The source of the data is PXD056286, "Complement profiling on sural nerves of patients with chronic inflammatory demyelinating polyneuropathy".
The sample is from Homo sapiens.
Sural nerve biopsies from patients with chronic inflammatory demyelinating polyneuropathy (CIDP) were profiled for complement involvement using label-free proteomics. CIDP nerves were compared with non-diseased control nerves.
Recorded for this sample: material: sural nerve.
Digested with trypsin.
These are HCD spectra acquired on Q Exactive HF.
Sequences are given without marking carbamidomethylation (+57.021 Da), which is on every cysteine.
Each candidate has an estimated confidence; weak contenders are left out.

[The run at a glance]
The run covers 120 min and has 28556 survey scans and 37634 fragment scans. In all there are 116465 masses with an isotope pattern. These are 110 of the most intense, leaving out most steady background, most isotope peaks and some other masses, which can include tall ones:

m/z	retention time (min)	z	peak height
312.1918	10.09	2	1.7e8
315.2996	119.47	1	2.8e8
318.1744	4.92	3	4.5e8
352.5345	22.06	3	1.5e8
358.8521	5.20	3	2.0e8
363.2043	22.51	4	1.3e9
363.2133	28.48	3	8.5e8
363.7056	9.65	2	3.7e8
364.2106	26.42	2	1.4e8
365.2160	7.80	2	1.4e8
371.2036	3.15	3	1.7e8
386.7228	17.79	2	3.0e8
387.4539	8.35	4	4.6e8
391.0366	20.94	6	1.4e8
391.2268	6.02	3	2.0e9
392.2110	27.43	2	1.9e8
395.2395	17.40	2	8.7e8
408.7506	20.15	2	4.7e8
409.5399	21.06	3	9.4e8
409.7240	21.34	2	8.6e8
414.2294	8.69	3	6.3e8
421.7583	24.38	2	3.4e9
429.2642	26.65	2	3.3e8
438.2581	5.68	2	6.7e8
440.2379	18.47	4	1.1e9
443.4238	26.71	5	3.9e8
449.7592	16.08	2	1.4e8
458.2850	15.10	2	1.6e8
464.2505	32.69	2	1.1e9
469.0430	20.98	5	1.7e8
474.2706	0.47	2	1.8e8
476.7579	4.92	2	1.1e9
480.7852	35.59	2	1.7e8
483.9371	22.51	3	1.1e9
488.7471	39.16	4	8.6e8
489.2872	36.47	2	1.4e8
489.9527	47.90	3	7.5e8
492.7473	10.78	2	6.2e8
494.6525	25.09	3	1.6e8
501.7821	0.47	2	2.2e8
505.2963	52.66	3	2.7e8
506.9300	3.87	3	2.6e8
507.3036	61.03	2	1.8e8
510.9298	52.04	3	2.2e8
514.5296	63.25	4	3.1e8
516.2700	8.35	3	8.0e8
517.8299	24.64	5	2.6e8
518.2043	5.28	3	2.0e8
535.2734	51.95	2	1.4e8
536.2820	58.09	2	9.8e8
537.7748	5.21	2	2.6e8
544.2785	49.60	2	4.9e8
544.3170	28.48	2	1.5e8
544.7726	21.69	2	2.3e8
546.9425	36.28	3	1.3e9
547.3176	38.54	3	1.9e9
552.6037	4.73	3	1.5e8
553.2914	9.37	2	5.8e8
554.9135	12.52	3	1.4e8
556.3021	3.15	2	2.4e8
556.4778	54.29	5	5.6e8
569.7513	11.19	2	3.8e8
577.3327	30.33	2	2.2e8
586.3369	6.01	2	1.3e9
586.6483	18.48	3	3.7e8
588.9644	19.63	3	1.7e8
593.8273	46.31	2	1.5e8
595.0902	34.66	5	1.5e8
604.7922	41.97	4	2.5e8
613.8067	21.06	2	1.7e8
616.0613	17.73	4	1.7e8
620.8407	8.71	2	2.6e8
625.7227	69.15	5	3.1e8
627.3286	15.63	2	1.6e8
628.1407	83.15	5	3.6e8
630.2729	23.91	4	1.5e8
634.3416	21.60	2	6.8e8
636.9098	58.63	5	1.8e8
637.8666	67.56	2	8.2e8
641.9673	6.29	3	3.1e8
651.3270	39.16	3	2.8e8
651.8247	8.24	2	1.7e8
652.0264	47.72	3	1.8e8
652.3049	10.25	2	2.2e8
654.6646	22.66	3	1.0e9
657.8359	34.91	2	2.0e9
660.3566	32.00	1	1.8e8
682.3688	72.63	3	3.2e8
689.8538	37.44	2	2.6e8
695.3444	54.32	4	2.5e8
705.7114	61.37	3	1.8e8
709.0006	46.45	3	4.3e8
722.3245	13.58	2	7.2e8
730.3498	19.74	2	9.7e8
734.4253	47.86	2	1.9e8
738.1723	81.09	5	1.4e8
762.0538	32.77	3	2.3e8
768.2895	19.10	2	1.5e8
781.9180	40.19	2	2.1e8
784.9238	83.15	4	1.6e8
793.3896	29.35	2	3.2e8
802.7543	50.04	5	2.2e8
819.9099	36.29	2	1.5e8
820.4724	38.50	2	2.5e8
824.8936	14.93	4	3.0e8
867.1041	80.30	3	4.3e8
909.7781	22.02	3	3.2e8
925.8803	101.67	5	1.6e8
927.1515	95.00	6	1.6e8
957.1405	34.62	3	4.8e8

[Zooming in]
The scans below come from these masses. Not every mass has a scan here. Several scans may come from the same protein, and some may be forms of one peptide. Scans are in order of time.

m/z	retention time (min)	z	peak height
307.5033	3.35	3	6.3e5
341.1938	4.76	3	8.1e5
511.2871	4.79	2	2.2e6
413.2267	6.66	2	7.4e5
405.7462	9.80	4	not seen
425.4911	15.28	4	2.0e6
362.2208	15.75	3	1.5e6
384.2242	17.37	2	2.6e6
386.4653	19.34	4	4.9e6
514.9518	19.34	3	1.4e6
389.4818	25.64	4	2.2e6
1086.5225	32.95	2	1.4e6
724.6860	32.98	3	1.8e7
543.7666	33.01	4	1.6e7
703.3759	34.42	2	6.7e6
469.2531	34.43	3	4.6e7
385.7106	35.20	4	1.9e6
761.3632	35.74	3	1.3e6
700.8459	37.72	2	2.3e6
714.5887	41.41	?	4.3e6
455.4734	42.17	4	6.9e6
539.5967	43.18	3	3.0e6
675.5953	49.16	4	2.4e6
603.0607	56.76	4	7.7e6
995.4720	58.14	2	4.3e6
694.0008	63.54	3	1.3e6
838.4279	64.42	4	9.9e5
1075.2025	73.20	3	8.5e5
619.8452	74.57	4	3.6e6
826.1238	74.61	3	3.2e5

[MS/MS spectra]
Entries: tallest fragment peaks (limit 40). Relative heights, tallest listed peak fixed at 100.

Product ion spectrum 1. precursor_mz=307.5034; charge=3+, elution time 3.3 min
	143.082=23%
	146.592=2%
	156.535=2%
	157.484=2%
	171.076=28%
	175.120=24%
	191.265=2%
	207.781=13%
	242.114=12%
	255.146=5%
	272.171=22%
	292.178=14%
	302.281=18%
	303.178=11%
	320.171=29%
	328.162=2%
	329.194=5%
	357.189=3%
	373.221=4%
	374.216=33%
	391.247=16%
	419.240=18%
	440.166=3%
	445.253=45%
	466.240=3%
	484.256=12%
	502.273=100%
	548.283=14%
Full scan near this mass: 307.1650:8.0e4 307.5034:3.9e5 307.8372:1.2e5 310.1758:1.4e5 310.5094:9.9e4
Rank 1: RYVETPR
Confidence: 99%
Protein: Neurofilament light polypeptide (NEFL, P07196)
Assignments: 175.120 (y1); 255.146 (y2-NH3); 272.171 (y2); 292.178 (a2); 320.171 (b2); 373.221 (y3); 391.247 (a3); 419.240 (b3); 484.256 (y4-H2O); 548.283 (b4)

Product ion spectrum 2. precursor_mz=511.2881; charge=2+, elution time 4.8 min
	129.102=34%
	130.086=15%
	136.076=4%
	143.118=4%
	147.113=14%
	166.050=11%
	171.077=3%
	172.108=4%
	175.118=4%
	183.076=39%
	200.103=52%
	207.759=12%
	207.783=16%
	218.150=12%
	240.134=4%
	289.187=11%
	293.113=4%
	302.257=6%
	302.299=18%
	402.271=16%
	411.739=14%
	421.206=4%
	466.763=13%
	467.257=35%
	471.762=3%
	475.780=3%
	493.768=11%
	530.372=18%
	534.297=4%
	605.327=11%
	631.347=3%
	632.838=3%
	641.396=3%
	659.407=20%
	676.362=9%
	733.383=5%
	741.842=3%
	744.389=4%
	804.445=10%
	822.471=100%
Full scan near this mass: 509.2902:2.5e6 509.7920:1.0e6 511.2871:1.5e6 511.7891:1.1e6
Rank 1: AQYEKLAAK
Confidence: 99%
Protein: Neurofilament light polypeptide (NEFL, P07196)
Assignments: 129.102 (y1-H2O); 130.086 (y1-NH3); 136.076 (Imm-Y); 147.113 (y1); 172.108 (a2); 183.076 (b2-NH3); 200.103 (b2); 218.150 (y2); 289.187 (y3); 293.113 (int(YE)); 402.271 (y4); 411.739 (y7++); 421.206 (int(YEK)); 466.763 (y8-H2O++); 467.257 (y8-NH3++); 641.396 (y6-H2O); 659.407 (y6); 733.383 (b6); 822.471 (y7)

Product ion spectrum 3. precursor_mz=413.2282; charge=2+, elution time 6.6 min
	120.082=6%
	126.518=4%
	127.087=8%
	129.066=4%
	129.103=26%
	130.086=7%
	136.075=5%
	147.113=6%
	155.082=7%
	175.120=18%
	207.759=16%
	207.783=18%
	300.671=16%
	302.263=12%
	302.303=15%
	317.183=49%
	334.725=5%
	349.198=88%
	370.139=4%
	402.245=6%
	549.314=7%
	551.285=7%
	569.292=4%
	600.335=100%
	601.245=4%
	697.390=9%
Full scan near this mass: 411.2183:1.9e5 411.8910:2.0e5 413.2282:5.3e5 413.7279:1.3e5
Rank 1: AGPP(ox)GLP(ox)GK
Confidence: 65%
Not ruled out: other 35%
Protein: Collagen alpha-2(VIII) chain (COL8A2, P25067), if the peptide is right
Assignments: 127.087 (int(GP-CO)); 129.066 (b2); 129.103 (y1-H2O); 130.086 (y1-NH3); 147.113 (y1); 155.082 (int(GP)); 300.671 (y6++); 317.183 (y3); 349.198 (y7++); 551.285 (int(PP(ox)GLP(ox)G)); 600.335 (y6); 697.390 (y7)

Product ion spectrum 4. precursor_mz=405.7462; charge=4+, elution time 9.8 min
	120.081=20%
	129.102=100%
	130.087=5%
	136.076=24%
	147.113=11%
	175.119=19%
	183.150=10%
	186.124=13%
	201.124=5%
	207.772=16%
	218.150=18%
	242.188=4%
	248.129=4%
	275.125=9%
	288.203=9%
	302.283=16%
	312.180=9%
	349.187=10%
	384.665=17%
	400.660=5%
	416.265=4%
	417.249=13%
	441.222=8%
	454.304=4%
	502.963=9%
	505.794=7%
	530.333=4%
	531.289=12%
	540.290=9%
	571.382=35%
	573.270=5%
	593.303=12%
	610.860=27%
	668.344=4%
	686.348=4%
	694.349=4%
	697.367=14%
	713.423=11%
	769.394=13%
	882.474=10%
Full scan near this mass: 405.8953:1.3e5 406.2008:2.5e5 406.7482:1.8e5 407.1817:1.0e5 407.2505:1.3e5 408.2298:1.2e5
Rank 1: ITGKPIKLTQVEHR
Confidence: 99%
Protein: Pigment epithelium-derived factor (SERPINF1, P36955)
Assignments: 175.119 (y1); 312.180 (y2); 441.222 (y3); 502.963 (y13+++); 505.794 (y8++); 540.290 (y4); 610.860 (y10++); 668.344 (y5); 769.394 (y6); 882.474 (y7)

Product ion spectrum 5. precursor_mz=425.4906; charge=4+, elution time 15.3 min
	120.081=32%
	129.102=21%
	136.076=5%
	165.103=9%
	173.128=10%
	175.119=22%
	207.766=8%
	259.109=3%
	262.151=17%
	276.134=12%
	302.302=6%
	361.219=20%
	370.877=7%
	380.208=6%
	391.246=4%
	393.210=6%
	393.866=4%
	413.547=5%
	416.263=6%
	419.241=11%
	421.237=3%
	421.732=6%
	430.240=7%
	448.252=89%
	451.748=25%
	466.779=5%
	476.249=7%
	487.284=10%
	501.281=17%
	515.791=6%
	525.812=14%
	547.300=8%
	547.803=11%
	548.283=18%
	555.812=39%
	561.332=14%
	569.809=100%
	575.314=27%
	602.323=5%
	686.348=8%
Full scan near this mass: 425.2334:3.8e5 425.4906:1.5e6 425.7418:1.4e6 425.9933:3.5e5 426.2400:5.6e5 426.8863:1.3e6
Against scan 1, the neutral mass is about 778.44 Da heavier. Shared peaks include scan 1's b3, b4 and y1.
Rank 1: RYVETPRVHISSVR
Confidence: 99%
Protein: Neurofilament light polypeptide (NEFL, P07196)
Assignments: 136.076 (Imm-Y); 175.119 (y1); 361.219 (y3); 380.208 (b9+++); 391.246 (a3); 419.241 (b3); 421.237 (precursor-NH3++++); 430.240 (y4-H2O); 448.252 (y4); 451.748 (b7++); 501.281 (b8++); 525.812 (y9++); 548.283 (b4); 561.332 (y5); 569.809 (b9++)

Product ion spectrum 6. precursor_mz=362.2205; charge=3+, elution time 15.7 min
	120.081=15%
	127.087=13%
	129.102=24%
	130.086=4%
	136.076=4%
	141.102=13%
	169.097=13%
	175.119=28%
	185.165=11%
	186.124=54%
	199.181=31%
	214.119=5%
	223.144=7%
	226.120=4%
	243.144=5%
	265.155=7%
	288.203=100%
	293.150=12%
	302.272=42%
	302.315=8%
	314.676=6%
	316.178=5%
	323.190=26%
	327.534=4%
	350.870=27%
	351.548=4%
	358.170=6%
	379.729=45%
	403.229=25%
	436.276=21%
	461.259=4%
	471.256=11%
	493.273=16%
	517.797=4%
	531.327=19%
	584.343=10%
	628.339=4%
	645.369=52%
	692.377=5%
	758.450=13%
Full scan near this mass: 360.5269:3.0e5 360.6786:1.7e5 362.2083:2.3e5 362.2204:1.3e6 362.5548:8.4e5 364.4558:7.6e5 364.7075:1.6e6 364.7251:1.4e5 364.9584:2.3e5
Rank 1: NVLINKDIR
Confidence: 99%
Protein: Calreticulin (CALR, P27797)
Assignments: 175.119 (y1); 186.124 (a2); 214.119 (b2); 243.144 (int(NK)); 288.203 (y2); 314.676 (y5-NH3++); 323.190 (y5++); 358.170 (int(NKD)); 379.729 (y6++); 403.229 (y3); 436.276 (y7++); 471.256 (int(INKD)); 531.327 (y4); 628.339 (y5-NH3); 645.369 (y5); 758.450 (y6)

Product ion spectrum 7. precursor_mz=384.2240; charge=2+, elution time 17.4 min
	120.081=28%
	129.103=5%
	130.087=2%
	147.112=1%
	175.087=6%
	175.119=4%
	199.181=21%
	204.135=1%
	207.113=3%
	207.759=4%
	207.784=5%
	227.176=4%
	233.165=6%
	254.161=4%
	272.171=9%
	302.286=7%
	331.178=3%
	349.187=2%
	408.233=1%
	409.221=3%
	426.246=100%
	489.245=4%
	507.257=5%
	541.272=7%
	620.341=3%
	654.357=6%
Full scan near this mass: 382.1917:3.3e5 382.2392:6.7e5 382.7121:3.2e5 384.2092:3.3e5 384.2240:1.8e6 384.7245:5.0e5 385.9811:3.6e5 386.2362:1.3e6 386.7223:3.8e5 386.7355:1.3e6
Rank 1: ILDPRGP
Confidence: 95%
Protein: Pigment epithelium-derived factor (SERPINF1, P36955)
Assignments: 199.181 (a2); 227.176 (b2); 254.161 (int(PR)); 408.233 (y4-H2O); 409.221 (y4-NH3); 426.246 (y4); 541.272 (y5); 654.357 (y6)

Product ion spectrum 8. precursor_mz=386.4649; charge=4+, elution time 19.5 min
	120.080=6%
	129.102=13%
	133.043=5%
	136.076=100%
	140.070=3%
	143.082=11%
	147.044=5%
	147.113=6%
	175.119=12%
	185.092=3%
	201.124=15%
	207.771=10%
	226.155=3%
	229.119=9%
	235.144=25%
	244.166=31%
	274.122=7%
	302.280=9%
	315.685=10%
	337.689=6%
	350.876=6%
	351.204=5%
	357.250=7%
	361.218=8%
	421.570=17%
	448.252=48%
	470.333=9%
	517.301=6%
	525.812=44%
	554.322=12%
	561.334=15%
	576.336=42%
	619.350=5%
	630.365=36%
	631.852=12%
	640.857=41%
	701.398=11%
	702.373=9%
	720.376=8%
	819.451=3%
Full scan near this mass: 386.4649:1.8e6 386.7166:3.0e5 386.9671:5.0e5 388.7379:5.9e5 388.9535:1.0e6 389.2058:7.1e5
Compared with scan 5, this peptide measures about 156.10 Da lighter. The peaks in common include that scan's y1, y3, y4, y5 and y9++.
Rank 1: YVETPRVHISSVR
Confidence: 99%
Protein: Neurofilament light polypeptide (NEFL, P07196)
Assignments: 136.076 (Imm-Y); 175.119 (y1); 201.124 (int(IS)); 229.119 (int(VE)); 235.144 (a2); 350.876 (y9+++); 361.218 (y3); 448.252 (y4); 517.301 (y9-NH3++); 525.812 (y9++); 561.334 (y5); 576.336 (y10++); 631.852 (y11-H2O++); 640.857 (y11++)
Likely also present: AACLLPK/2 at m/z 386.72, with 143.082 (b2); 147.113 (y1); 244.166 (y2); 357.250 (y3); 470.333 (y4); 630.365 (y5); 701.398 (y6)

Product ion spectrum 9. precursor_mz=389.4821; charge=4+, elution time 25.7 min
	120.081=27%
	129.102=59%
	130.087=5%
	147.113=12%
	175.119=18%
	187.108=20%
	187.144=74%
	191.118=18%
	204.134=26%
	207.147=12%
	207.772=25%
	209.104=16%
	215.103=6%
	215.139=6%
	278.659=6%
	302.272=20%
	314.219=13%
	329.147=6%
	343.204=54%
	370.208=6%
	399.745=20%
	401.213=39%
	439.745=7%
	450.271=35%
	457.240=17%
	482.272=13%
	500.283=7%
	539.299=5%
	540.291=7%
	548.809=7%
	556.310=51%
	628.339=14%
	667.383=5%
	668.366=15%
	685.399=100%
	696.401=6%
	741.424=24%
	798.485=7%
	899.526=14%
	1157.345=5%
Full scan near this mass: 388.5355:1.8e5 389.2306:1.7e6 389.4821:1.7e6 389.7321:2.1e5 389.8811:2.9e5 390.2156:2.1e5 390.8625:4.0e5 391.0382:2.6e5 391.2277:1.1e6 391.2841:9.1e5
Rank 1: VKGGVDVTLPRVEGK via the M+1 peak
Confidence: 90%
Protein: Neuroblast differentiation-associated protein AHNAK (AHNAK, Q09666)
Assignments: 129.102 (y1-H2O); 130.087 (y1-NH3); 147.113 (y1); 187.108 (y2-NH3); 187.144 (int(TL-CO)); 204.134 (y2); 215.103 (int(VD)); 215.139 (int(TL)); 278.659 (b6++); 329.147 (int(GGVD)); 343.204 (y6++); 370.208 (b8-NH3++); 399.745 (y7++); 450.271 (y8++); 482.272 (int(PRVE)); 548.809 (y10-NH3++); 556.310 (b6); 667.383 (y6-H2O); 668.366 (y6-NH3); 685.399 (y6); 798.485 (y7); 899.526 (y8)

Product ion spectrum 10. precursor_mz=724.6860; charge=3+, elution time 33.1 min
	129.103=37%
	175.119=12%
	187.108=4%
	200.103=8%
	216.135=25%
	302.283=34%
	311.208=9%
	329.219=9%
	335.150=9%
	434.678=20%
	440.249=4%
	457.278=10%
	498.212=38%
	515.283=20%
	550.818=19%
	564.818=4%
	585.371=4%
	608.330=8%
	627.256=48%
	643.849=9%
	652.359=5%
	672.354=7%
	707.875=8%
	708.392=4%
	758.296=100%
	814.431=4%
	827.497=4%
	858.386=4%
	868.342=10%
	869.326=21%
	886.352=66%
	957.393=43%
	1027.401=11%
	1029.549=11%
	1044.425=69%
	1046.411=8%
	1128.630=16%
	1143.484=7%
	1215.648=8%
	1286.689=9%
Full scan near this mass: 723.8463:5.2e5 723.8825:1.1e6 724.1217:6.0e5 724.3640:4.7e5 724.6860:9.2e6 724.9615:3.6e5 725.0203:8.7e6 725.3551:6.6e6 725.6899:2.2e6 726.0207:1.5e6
Rank 1: SKIQKLESDVSAQMEYCR
Confidence: 99%
Protein: Fibrinogen beta chain (FGB, P02675)
Assignments: 175.119 (y1); 187.108 (int(VS)); 200.103 (int(AQ)); 216.135 (b2); 311.208 (b3-H2O); 329.219 (b3); 335.150 (y2); 434.678 (y6-H2O++); 440.249 (b4-NH3); 457.278 (b4); 498.212 (y3); 515.283 (b9++); 564.818 (b10++); 585.371 (b5); 608.330 (b11++); 627.256 (y4); 643.849 (b12++); 707.875 (b13++); 758.296 (y5); 827.497 (b7); 858.386 (y14++); 868.342 (y6-H2O); 869.326 (y6-NH3); 886.352 (y6); 957.393 (y7); 1027.401 (y8-NH3); 1029.549 (b9); 1044.425 (y8); 1128.630 (b10); 1143.484 (y9); 1215.648 (b11); 1286.689 (b12)

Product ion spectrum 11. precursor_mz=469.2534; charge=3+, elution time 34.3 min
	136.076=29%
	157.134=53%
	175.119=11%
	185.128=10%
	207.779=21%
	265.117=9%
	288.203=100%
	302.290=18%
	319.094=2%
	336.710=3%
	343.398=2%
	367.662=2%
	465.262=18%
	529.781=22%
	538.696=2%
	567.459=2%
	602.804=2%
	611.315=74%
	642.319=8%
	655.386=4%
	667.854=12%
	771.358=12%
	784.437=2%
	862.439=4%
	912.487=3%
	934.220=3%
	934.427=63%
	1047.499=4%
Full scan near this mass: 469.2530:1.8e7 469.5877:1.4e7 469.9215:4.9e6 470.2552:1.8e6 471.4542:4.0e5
Rank 1: ALYEQEIRDLR
Confidence: 99%
Protein: Neurofilament light polypeptide (NEFL, P07196)
Assignments: 136.076 (Imm-Y); 157.134 (a2); 175.119 (y1); 185.128 (b2); 288.203 (y2); 336.710 (y5++); 465.262 (y7++); 529.781 (y8++); 602.804 (y9-NH3++); 611.315 (y9++); 655.386 (y5-NH3); 667.854 (y10++); 784.437 (y6-NH3); 912.487 (y7-NH3)

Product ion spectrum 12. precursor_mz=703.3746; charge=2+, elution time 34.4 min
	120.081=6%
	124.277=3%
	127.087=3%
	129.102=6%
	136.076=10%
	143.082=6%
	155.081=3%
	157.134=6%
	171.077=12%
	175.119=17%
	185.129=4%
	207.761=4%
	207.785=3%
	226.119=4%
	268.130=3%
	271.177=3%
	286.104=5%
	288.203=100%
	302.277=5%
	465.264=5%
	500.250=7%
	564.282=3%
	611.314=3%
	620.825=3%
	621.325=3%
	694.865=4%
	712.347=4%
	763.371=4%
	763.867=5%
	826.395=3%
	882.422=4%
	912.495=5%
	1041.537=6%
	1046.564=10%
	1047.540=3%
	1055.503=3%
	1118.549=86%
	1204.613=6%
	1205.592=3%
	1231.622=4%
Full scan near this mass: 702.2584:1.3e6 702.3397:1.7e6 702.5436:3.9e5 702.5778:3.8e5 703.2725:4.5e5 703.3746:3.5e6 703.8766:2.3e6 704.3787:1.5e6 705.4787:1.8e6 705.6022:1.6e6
The same neutral mass as scan 11, at another charge and at about the same time. The peaks in common include that scan's b2, y1, y2, y7++ and y9++.
Rank 1: ALYEQEIRDLR
Confidence: 90%
Protein: Neurofilament light polypeptide (NEFL, P07196)
Assignments: 136.076 (Imm-Y); 157.134 (a2); 175.119 (y1); 185.129 (b2); 271.177 (y2-NH3); 288.203 (y2); 465.264 (y7++); 611.314 (y9++); 694.865 (precursor-NH3++); 912.495 (y7-NH3); 1041.537 (y8-NH3); 1118.549 (b9); 1231.622 (b10)

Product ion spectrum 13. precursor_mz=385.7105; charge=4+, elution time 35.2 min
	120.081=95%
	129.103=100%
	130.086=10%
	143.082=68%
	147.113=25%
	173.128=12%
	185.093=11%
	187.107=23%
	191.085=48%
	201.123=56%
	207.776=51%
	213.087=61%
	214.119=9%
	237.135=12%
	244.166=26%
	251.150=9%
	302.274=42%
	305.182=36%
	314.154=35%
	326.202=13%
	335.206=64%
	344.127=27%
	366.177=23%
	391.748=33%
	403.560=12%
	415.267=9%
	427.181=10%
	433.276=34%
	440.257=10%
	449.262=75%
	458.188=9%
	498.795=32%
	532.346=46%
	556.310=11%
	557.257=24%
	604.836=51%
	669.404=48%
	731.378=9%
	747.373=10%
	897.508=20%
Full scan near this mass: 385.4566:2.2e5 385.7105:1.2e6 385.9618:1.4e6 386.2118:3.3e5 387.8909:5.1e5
Rank 1: ISMPDVDLHVKGTK
Confidence: 99%
Protein: Neuroblast differentiation-associated protein AHNAK (AHNAK, Q09666)
Assignments: 129.103 (y1-H2O); 130.086 (y1-NH3); 147.113 (y1); 173.128 (a2); 185.093 (int(PD-CO)); 201.123 (b2); 213.087 (int(PD)); 237.135 (int(HV)); 251.150 (int(LH)); 305.182 (y3); 314.154 (b3-H2O); 326.202 (y6-H2O++); 335.206 (y6++); 344.127 (int(MPD)); 366.177 (int(DLH)); 391.748 (y7++); 403.560 (y11+++); 415.267 (y4-H2O); 427.181 (int(PDVD)); 433.276 (y4); 440.257 (y8-H2O++); 449.262 (y8++); 498.795 (y9++); 532.346 (y5); 556.310 (y10++); 604.836 (y11++); 669.404 (y6); 897.508 (y8)

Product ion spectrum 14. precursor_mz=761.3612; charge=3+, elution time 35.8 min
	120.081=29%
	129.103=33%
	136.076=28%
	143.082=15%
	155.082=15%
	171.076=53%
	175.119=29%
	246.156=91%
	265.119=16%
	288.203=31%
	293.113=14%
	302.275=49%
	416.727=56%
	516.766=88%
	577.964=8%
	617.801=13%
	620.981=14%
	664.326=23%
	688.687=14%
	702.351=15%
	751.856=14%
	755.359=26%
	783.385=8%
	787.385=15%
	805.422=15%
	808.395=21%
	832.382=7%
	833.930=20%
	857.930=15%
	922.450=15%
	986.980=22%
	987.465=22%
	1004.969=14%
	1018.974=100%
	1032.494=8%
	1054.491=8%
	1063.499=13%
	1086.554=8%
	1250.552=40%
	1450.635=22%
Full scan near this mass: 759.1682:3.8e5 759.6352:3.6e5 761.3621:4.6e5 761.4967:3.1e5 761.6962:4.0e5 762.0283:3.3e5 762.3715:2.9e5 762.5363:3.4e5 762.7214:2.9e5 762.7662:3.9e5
Rank 1: YEEEVLSREDAEGRLMEAR
Confidence: 90%
Protein: Neurofilament light polypeptide (NEFL, P07196)
Assignments: 136.076 (Imm-Y); 175.119 (y1); 246.156 (y2); 265.119 (a2); 293.113 (b2); 416.727 (y7++); 516.766 (y9++); 620.981 (y16+++); 751.856 (y13-NH3++); 755.359 (precursor-H2O+++); 808.395 (y14-NH3++); 832.382 (b14++); 857.930 (y15-NH3++); 922.450 (y16-NH3++); 986.980 (y17-NH3++); 1018.974 (b17++); 1054.491 (b18++); 1250.552 (b10); 1450.635 (b12)

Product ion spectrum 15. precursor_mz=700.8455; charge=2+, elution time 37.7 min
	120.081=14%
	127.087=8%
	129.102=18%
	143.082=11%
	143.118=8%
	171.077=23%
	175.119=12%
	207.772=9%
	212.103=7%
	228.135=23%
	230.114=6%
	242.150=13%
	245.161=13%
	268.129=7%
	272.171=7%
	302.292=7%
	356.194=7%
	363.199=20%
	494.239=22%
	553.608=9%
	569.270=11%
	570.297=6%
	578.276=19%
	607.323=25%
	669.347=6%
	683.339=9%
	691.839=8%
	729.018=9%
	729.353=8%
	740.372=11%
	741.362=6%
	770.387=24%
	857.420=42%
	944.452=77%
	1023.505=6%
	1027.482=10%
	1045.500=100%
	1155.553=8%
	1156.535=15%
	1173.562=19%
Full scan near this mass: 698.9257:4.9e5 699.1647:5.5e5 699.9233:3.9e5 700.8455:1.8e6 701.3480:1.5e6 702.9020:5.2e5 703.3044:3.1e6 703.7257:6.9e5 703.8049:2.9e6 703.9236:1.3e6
Rank 1: GGLQTSSYLMSTR
Confidence: 99%
Protein: Neurofilament light polypeptide (NEFL, P07196)
Assignments: 175.119 (y1); 212.103 (int(QT-H2O)); 228.135 (b3); 230.114 (int(QT)); 242.150 (int(LQ)); 356.194 (b4); 363.199 (y3); 494.239 (y4); 578.276 (y10-H2O++); 607.323 (y5); 691.839 (precursor-H2O++); 770.387 (y6); 857.420 (y7); 944.452 (y8); 1027.482 (y9-H2O); 1045.500 (y9); 1155.553 (y10-H2O); 1156.535 (y10-NH3); 1173.562 (y10)

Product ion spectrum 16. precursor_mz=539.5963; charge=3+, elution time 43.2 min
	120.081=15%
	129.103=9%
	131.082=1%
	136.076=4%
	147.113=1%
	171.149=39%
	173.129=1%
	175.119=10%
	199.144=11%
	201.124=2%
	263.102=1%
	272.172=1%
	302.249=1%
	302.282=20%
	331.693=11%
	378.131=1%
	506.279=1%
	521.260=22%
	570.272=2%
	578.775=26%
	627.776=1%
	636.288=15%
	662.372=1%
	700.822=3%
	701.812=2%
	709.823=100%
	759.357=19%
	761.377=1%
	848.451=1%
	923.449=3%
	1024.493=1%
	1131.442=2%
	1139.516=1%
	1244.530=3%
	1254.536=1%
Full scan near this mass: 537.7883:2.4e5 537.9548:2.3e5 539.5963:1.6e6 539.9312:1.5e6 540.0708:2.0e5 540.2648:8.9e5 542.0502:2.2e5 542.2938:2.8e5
Rank 1: VVFDDTYDRSMLR
Confidence: 99%
Protein: Carbonic anhydrase 3 (CA3, P07451)
Assignments: 120.081 (Imm-F); 136.076 (Imm-Y); 171.149 (a2); 175.119 (y1); 199.144 (b2); 263.102 (int(FD)); 331.693 (y5++); 378.131 (int(FDD)); 506.279 (y4); 521.260 (y8++); 578.775 (y9++); 627.776 (y10-NH3++); 636.288 (y10++); 662.372 (y5); 700.822 (y11-H2O++); 709.823 (y11++); 759.357 (y12++); 923.449 (y7-NH3); 1024.493 (y8-NH3); 1139.516 (y9-NH3); 1254.536 (y10-NH3)

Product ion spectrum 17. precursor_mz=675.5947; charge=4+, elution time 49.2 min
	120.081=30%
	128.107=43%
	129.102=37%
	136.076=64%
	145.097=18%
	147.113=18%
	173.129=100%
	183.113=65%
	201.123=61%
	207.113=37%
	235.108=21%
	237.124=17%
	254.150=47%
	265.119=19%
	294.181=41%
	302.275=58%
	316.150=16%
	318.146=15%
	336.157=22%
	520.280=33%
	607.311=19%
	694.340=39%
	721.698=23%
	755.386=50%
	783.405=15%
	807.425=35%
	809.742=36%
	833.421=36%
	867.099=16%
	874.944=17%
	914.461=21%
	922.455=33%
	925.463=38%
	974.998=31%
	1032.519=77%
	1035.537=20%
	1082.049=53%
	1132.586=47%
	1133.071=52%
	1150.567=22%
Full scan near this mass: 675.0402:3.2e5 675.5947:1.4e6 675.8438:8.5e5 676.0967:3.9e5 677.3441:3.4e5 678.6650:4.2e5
Rank 1: VTAYTVDVTGREGAKDIDISSPEFK via the M+1 peak
Confidence: 99%
Protein: Neuroblast differentiation-associated protein AHNAK (AHNAK, Q09666)
Assignments: 120.081 (Imm-F); 129.102 (y1-H2O); 136.076 (Imm-Y); 147.113 (y1); 173.129 (a2); 183.113 (b2-H2O); 201.123 (b2); 207.113 (int(AY-CO)); 235.108 (int(AY)); 237.124 (int(YT-CO)); 254.150 (b3-H2O); 265.119 (int(YT)); 294.181 (y2); 316.150 (int(TVD)); 318.146 (int(TAY-H2O)); 336.157 (int(TAY)); 520.280 (y4); 607.311 (y5); 694.340 (y6); 721.698 (y20+++); 755.386 (y21+++); 807.425 (y7); 809.742 (y22+++); 833.421 (y23+++); 867.099 (y24+++); 874.944 (y16++); 922.455 (y8); 925.463 (y17++); 974.998 (y18++); 1032.519 (y19++); 1035.537 (y9); 1082.049 (y20++); 1132.586 (y21++); 1150.567 (y10)

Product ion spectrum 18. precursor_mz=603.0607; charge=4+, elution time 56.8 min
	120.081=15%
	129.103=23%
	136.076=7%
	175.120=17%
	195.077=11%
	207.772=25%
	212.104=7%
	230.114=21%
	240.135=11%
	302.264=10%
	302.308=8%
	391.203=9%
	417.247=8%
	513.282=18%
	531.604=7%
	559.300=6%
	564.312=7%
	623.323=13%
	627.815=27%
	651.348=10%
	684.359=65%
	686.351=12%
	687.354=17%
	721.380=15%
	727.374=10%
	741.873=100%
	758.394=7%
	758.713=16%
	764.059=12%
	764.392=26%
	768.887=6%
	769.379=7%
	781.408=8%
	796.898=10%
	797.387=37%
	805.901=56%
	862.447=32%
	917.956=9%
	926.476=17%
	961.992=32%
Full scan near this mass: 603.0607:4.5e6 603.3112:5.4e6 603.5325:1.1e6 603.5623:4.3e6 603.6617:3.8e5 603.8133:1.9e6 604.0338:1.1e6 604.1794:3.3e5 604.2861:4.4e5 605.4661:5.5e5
Rank 1: TQEKAQLQDLNDRFASFIER
Confidence: 99%
Protein: Neurofilament light polypeptide (NEFL, P07196)
Assignments: 120.081 (Imm-F); 175.120 (y1); 212.104 (b2-H2O); 230.114 (b2); 417.247 (y3); 513.282 (y8++); 564.312 (y4); 627.815 (y10++); 651.348 (y5); 684.359 (y11++); 686.351 (b6); 727.374 (y18+++); 741.873 (y12++); 796.898 (y13-H2O++); 797.387 (y13-NH3++); 805.901 (y13++); 862.447 (y14++); 917.956 (y15-NH3++); 926.476 (y15++); 961.992 (y16++)

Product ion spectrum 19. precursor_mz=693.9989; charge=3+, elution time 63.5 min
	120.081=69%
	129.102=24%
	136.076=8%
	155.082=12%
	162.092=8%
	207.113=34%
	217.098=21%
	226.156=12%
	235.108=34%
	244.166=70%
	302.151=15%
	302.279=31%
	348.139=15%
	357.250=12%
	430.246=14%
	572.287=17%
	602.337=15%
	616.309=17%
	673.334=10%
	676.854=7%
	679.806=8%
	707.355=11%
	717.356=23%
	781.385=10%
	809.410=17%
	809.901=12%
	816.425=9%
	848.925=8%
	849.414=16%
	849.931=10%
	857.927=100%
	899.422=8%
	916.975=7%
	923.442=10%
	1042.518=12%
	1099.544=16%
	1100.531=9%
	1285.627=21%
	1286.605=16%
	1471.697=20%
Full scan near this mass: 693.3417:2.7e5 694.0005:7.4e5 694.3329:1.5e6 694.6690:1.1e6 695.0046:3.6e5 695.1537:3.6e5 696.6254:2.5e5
Rank 1: FSMPGFKGEGPEVDMNLPK
Confidence: 99%
Protein: Neuroblast differentiation-associated protein AHNAK (AHNAK, Q09666)
Assignments: 120.081 (Imm-F); 129.102 (y1-H2O); 155.082 (int(PG)); 207.113 (a2); 217.098 (b2-H2O); 226.156 (y2-H2O); 235.108 (b2); 244.166 (y2); 302.151 (int(PGF)); 348.139 (b3-H2O); 357.250 (y3); 430.246 (int(PGFK)); 572.287 (y16+++); 602.337 (y5); 616.309 (int(PGFKGE)); 707.355 (y13++); 717.356 (y6); 809.410 (y15++); 816.425 (y7); 848.925 (y16-H2O++); 849.414 (y16-NH3++); 857.927 (y16++); 923.442 (y17++); 1042.518 (y9); 1099.544 (y10); 1285.627 (y12)

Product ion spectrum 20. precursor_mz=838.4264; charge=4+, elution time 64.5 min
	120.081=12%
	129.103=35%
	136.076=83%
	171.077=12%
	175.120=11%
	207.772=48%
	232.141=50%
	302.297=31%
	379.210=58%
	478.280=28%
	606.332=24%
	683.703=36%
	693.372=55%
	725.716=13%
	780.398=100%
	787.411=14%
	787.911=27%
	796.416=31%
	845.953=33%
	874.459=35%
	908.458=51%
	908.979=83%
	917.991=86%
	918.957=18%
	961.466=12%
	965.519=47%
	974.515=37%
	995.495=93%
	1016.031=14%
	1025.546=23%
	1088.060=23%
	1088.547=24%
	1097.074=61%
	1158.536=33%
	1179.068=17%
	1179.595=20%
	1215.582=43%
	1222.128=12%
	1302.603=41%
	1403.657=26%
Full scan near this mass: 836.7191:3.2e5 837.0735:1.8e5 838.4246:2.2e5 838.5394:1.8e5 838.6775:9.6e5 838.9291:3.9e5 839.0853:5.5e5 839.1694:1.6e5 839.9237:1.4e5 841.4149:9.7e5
Rank 1: KLLEGEETRLSFTSVGSITSGYSQSSQVFGR
Confidence: 99%
Protein: Neurofilament light polypeptide (NEFL, P07196)
Assignments: 120.081 (Imm-F); 136.076 (Imm-Y); 175.120 (y1); 232.141 (y2); 379.210 (y3); 478.280 (y4); 606.332 (y5); 683.703 (b19+++); 693.372 (y6); 780.398 (y7); 787.411 (b14-H2O++); 787.911 (b14-NH3++); 796.416 (b14++); 845.953 (b15++); 874.459 (b16++); 908.458 (y8); 908.979 (b17-H2O++); 917.991 (b17++); 965.519 (b18-H2O++); 974.515 (b18++); 995.495 (y9); 1016.031 (b19-H2O++); 1088.060 (b21-H2O++); 1088.547 (b21-NH3++); 1097.074 (b21++); 1158.536 (y10); 1215.582 (y11); 1222.128 (b23++); 1302.603 (y12); 1403.657 (y13)

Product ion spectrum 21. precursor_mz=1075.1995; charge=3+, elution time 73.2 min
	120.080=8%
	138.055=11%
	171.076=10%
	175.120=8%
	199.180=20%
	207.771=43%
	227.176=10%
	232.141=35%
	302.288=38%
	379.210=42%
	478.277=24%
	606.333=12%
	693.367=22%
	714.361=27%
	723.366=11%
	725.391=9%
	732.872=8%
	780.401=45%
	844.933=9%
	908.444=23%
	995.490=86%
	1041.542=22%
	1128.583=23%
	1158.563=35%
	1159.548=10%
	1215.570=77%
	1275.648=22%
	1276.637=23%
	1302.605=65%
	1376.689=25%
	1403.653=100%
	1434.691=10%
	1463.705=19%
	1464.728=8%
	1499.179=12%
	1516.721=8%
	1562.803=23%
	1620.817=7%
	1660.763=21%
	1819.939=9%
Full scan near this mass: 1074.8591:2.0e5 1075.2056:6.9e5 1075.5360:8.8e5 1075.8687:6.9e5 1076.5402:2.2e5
Rank 1: LLEGEETRLSFTSVGSITSGYSQSSQVFGR via the M+1 peak
Confidence: 90%
Protein: Neurofilament light polypeptide (NEFL, P07196)
Assignments: 120.080 (Imm-F); 175.120 (y1); 199.180 (a2); 227.176 (b2); 232.141 (y2); 379.210 (y3); 478.277 (y4); 606.333 (y5); 693.367 (y6); 723.366 (b13-H2O++); 780.401 (y7); 844.933 (b16-H2O++); 908.444 (y8); 995.490 (y9); 1041.542 (b9); 1128.583 (b10); 1158.563 (y10); 1215.570 (y11); 1275.648 (b11); 1276.637 (y24++); 1302.605 (y12); 1376.689 (b12); 1403.653 (y13); 1516.721 (y14); 1562.803 (b14); 1660.763 (y16); 1819.939 (b17)

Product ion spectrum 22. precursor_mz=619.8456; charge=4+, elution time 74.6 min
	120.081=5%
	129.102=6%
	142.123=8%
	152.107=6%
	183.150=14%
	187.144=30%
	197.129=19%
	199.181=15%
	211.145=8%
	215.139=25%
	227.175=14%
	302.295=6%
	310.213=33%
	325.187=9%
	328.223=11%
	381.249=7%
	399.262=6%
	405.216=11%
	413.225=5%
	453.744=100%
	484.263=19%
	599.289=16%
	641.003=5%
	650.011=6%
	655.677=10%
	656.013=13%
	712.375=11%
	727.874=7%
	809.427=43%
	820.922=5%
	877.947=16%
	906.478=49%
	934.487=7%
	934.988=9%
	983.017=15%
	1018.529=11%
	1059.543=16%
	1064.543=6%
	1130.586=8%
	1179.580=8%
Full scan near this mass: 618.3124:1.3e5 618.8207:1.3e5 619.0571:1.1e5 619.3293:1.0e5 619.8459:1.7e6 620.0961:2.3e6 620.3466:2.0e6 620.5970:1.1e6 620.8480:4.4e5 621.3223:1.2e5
Rank 1: LTLLAPLNSVFKDGTPPIDAHTR
Confidence: 99%
Protein: Transforming growth factor-beta-induced protein ig-h3 (TGFBI, Q15582)
Assignments: 120.081 (Imm-F); 183.150 (int(PL-CO)); 187.144 (a2); 197.129 (b2-H2O); 199.181 (int(LL-CO)); 211.145 (int(PL)); 215.139 (b2); 227.175 (int(LL)); 310.213 (b3-H2O); 325.187 (int(PLN)); 328.223 (b3); 399.262 (int(TLLA)); 405.216 (y7++); 413.225 (y3); 453.744 (y8++); 484.263 (y4); 599.289 (y5); 655.677 (y18+++); 656.013 (y18+++ 13C); 712.375 (y6); 727.874 (y13++); 809.427 (y7); 820.922 (y15++); 877.947 (y16++); 906.478 (y8); 934.487 (y17++); 934.988 (y17++ 13C); 983.017 (y18++); 1018.529 (y19++); 1064.543 (y10); 1179.580 (y11)

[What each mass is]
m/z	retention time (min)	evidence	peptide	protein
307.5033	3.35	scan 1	RYVETPR	NEFL
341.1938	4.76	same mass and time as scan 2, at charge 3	AQYEKLAAK	NEFL
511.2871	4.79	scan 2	AQYEKLAAK	NEFL
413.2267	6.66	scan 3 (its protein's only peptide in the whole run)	AGPP(ox)GLP(ox)GK (uncertain)	COL8A2, if the peptide is right (rests on one peptide)
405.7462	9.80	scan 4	ITGKPIKLTQVEHR	SERPINF1
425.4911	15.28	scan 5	RYVETPRVHISSVR	NEFL
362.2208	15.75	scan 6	NVLINKDIR	CALR
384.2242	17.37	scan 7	ILDPRGP	SERPINF1
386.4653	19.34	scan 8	YVETPRVHISSVR	NEFL
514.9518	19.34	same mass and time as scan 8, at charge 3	YVETPRVHISSVR	NEFL
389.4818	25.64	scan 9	VKGGVDVTLPRVEGK via the M+1 peak	AHNAK
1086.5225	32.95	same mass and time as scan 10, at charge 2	SKIQKLESDVSAQMEYCR	FGB
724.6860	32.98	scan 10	SKIQKLESDVSAQMEYCR	FGB
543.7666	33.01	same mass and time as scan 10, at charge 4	SKIQKLESDVSAQMEYCR	FGB
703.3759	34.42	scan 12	ALYEQEIRDLR	NEFL
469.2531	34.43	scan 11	ALYEQEIRDLR	NEFL
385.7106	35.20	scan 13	ISMPDVDLHVKGTK	AHNAK
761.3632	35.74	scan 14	YEEEVLSREDAEGRLMEAR	NEFL
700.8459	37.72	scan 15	GGLQTSSYLMSTR	NEFL
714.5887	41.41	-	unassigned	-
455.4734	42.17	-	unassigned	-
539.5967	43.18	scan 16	VVFDDTYDRSMLR	CA3
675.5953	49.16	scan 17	VTAYTVDVTGREGAKDIDISSPEFK via the M+1 peak	AHNAK
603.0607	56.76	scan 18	TQEKAQLQDLNDRFASFIER	NEFL
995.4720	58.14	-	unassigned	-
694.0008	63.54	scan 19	FSMPGFKGEGPEVDMNLPK	AHNAK
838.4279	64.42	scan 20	KLLEGEETRLSFTSVGSITSGYSQSSQVFGR	NEFL
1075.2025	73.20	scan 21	LLEGEETRLSFTSVGSITSGYSQSSQVFGR via the M+1 peak	NEFL
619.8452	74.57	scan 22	LTLLAPLNSVFKDGTPPIDAHTR	TGFBI
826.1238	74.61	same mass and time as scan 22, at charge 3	LTLLAPLNSVFKDGTPPIDAHTR	TGFBI

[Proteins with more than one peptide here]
- Scans 1, 2, 5, 8, 11, 12, 14, 15, 18, 20 and 21: 10 peptides of Neurofilament light polypeptide (NEFL, P07196). These scans cover residues 17-30, 88-107, 137-147, 178-196, 263-271, 391-421 and 425-437 of its 543 residues.
- Scans 4 and 7: 2 peptides of Pigment epithelium-derived factor (SERPINF1, P36955). These scans cover residues 346-359 and 412-418 of its 418 residues.
- Scans 9, 13, 17 and 19: 4 peptides of Neuroblast differentiation-associated protein AHNAK (AHNAK, Q09666). These scans cover residues 157-181, 583-597, 697-710 and 1518-1536 of its 5890 residues.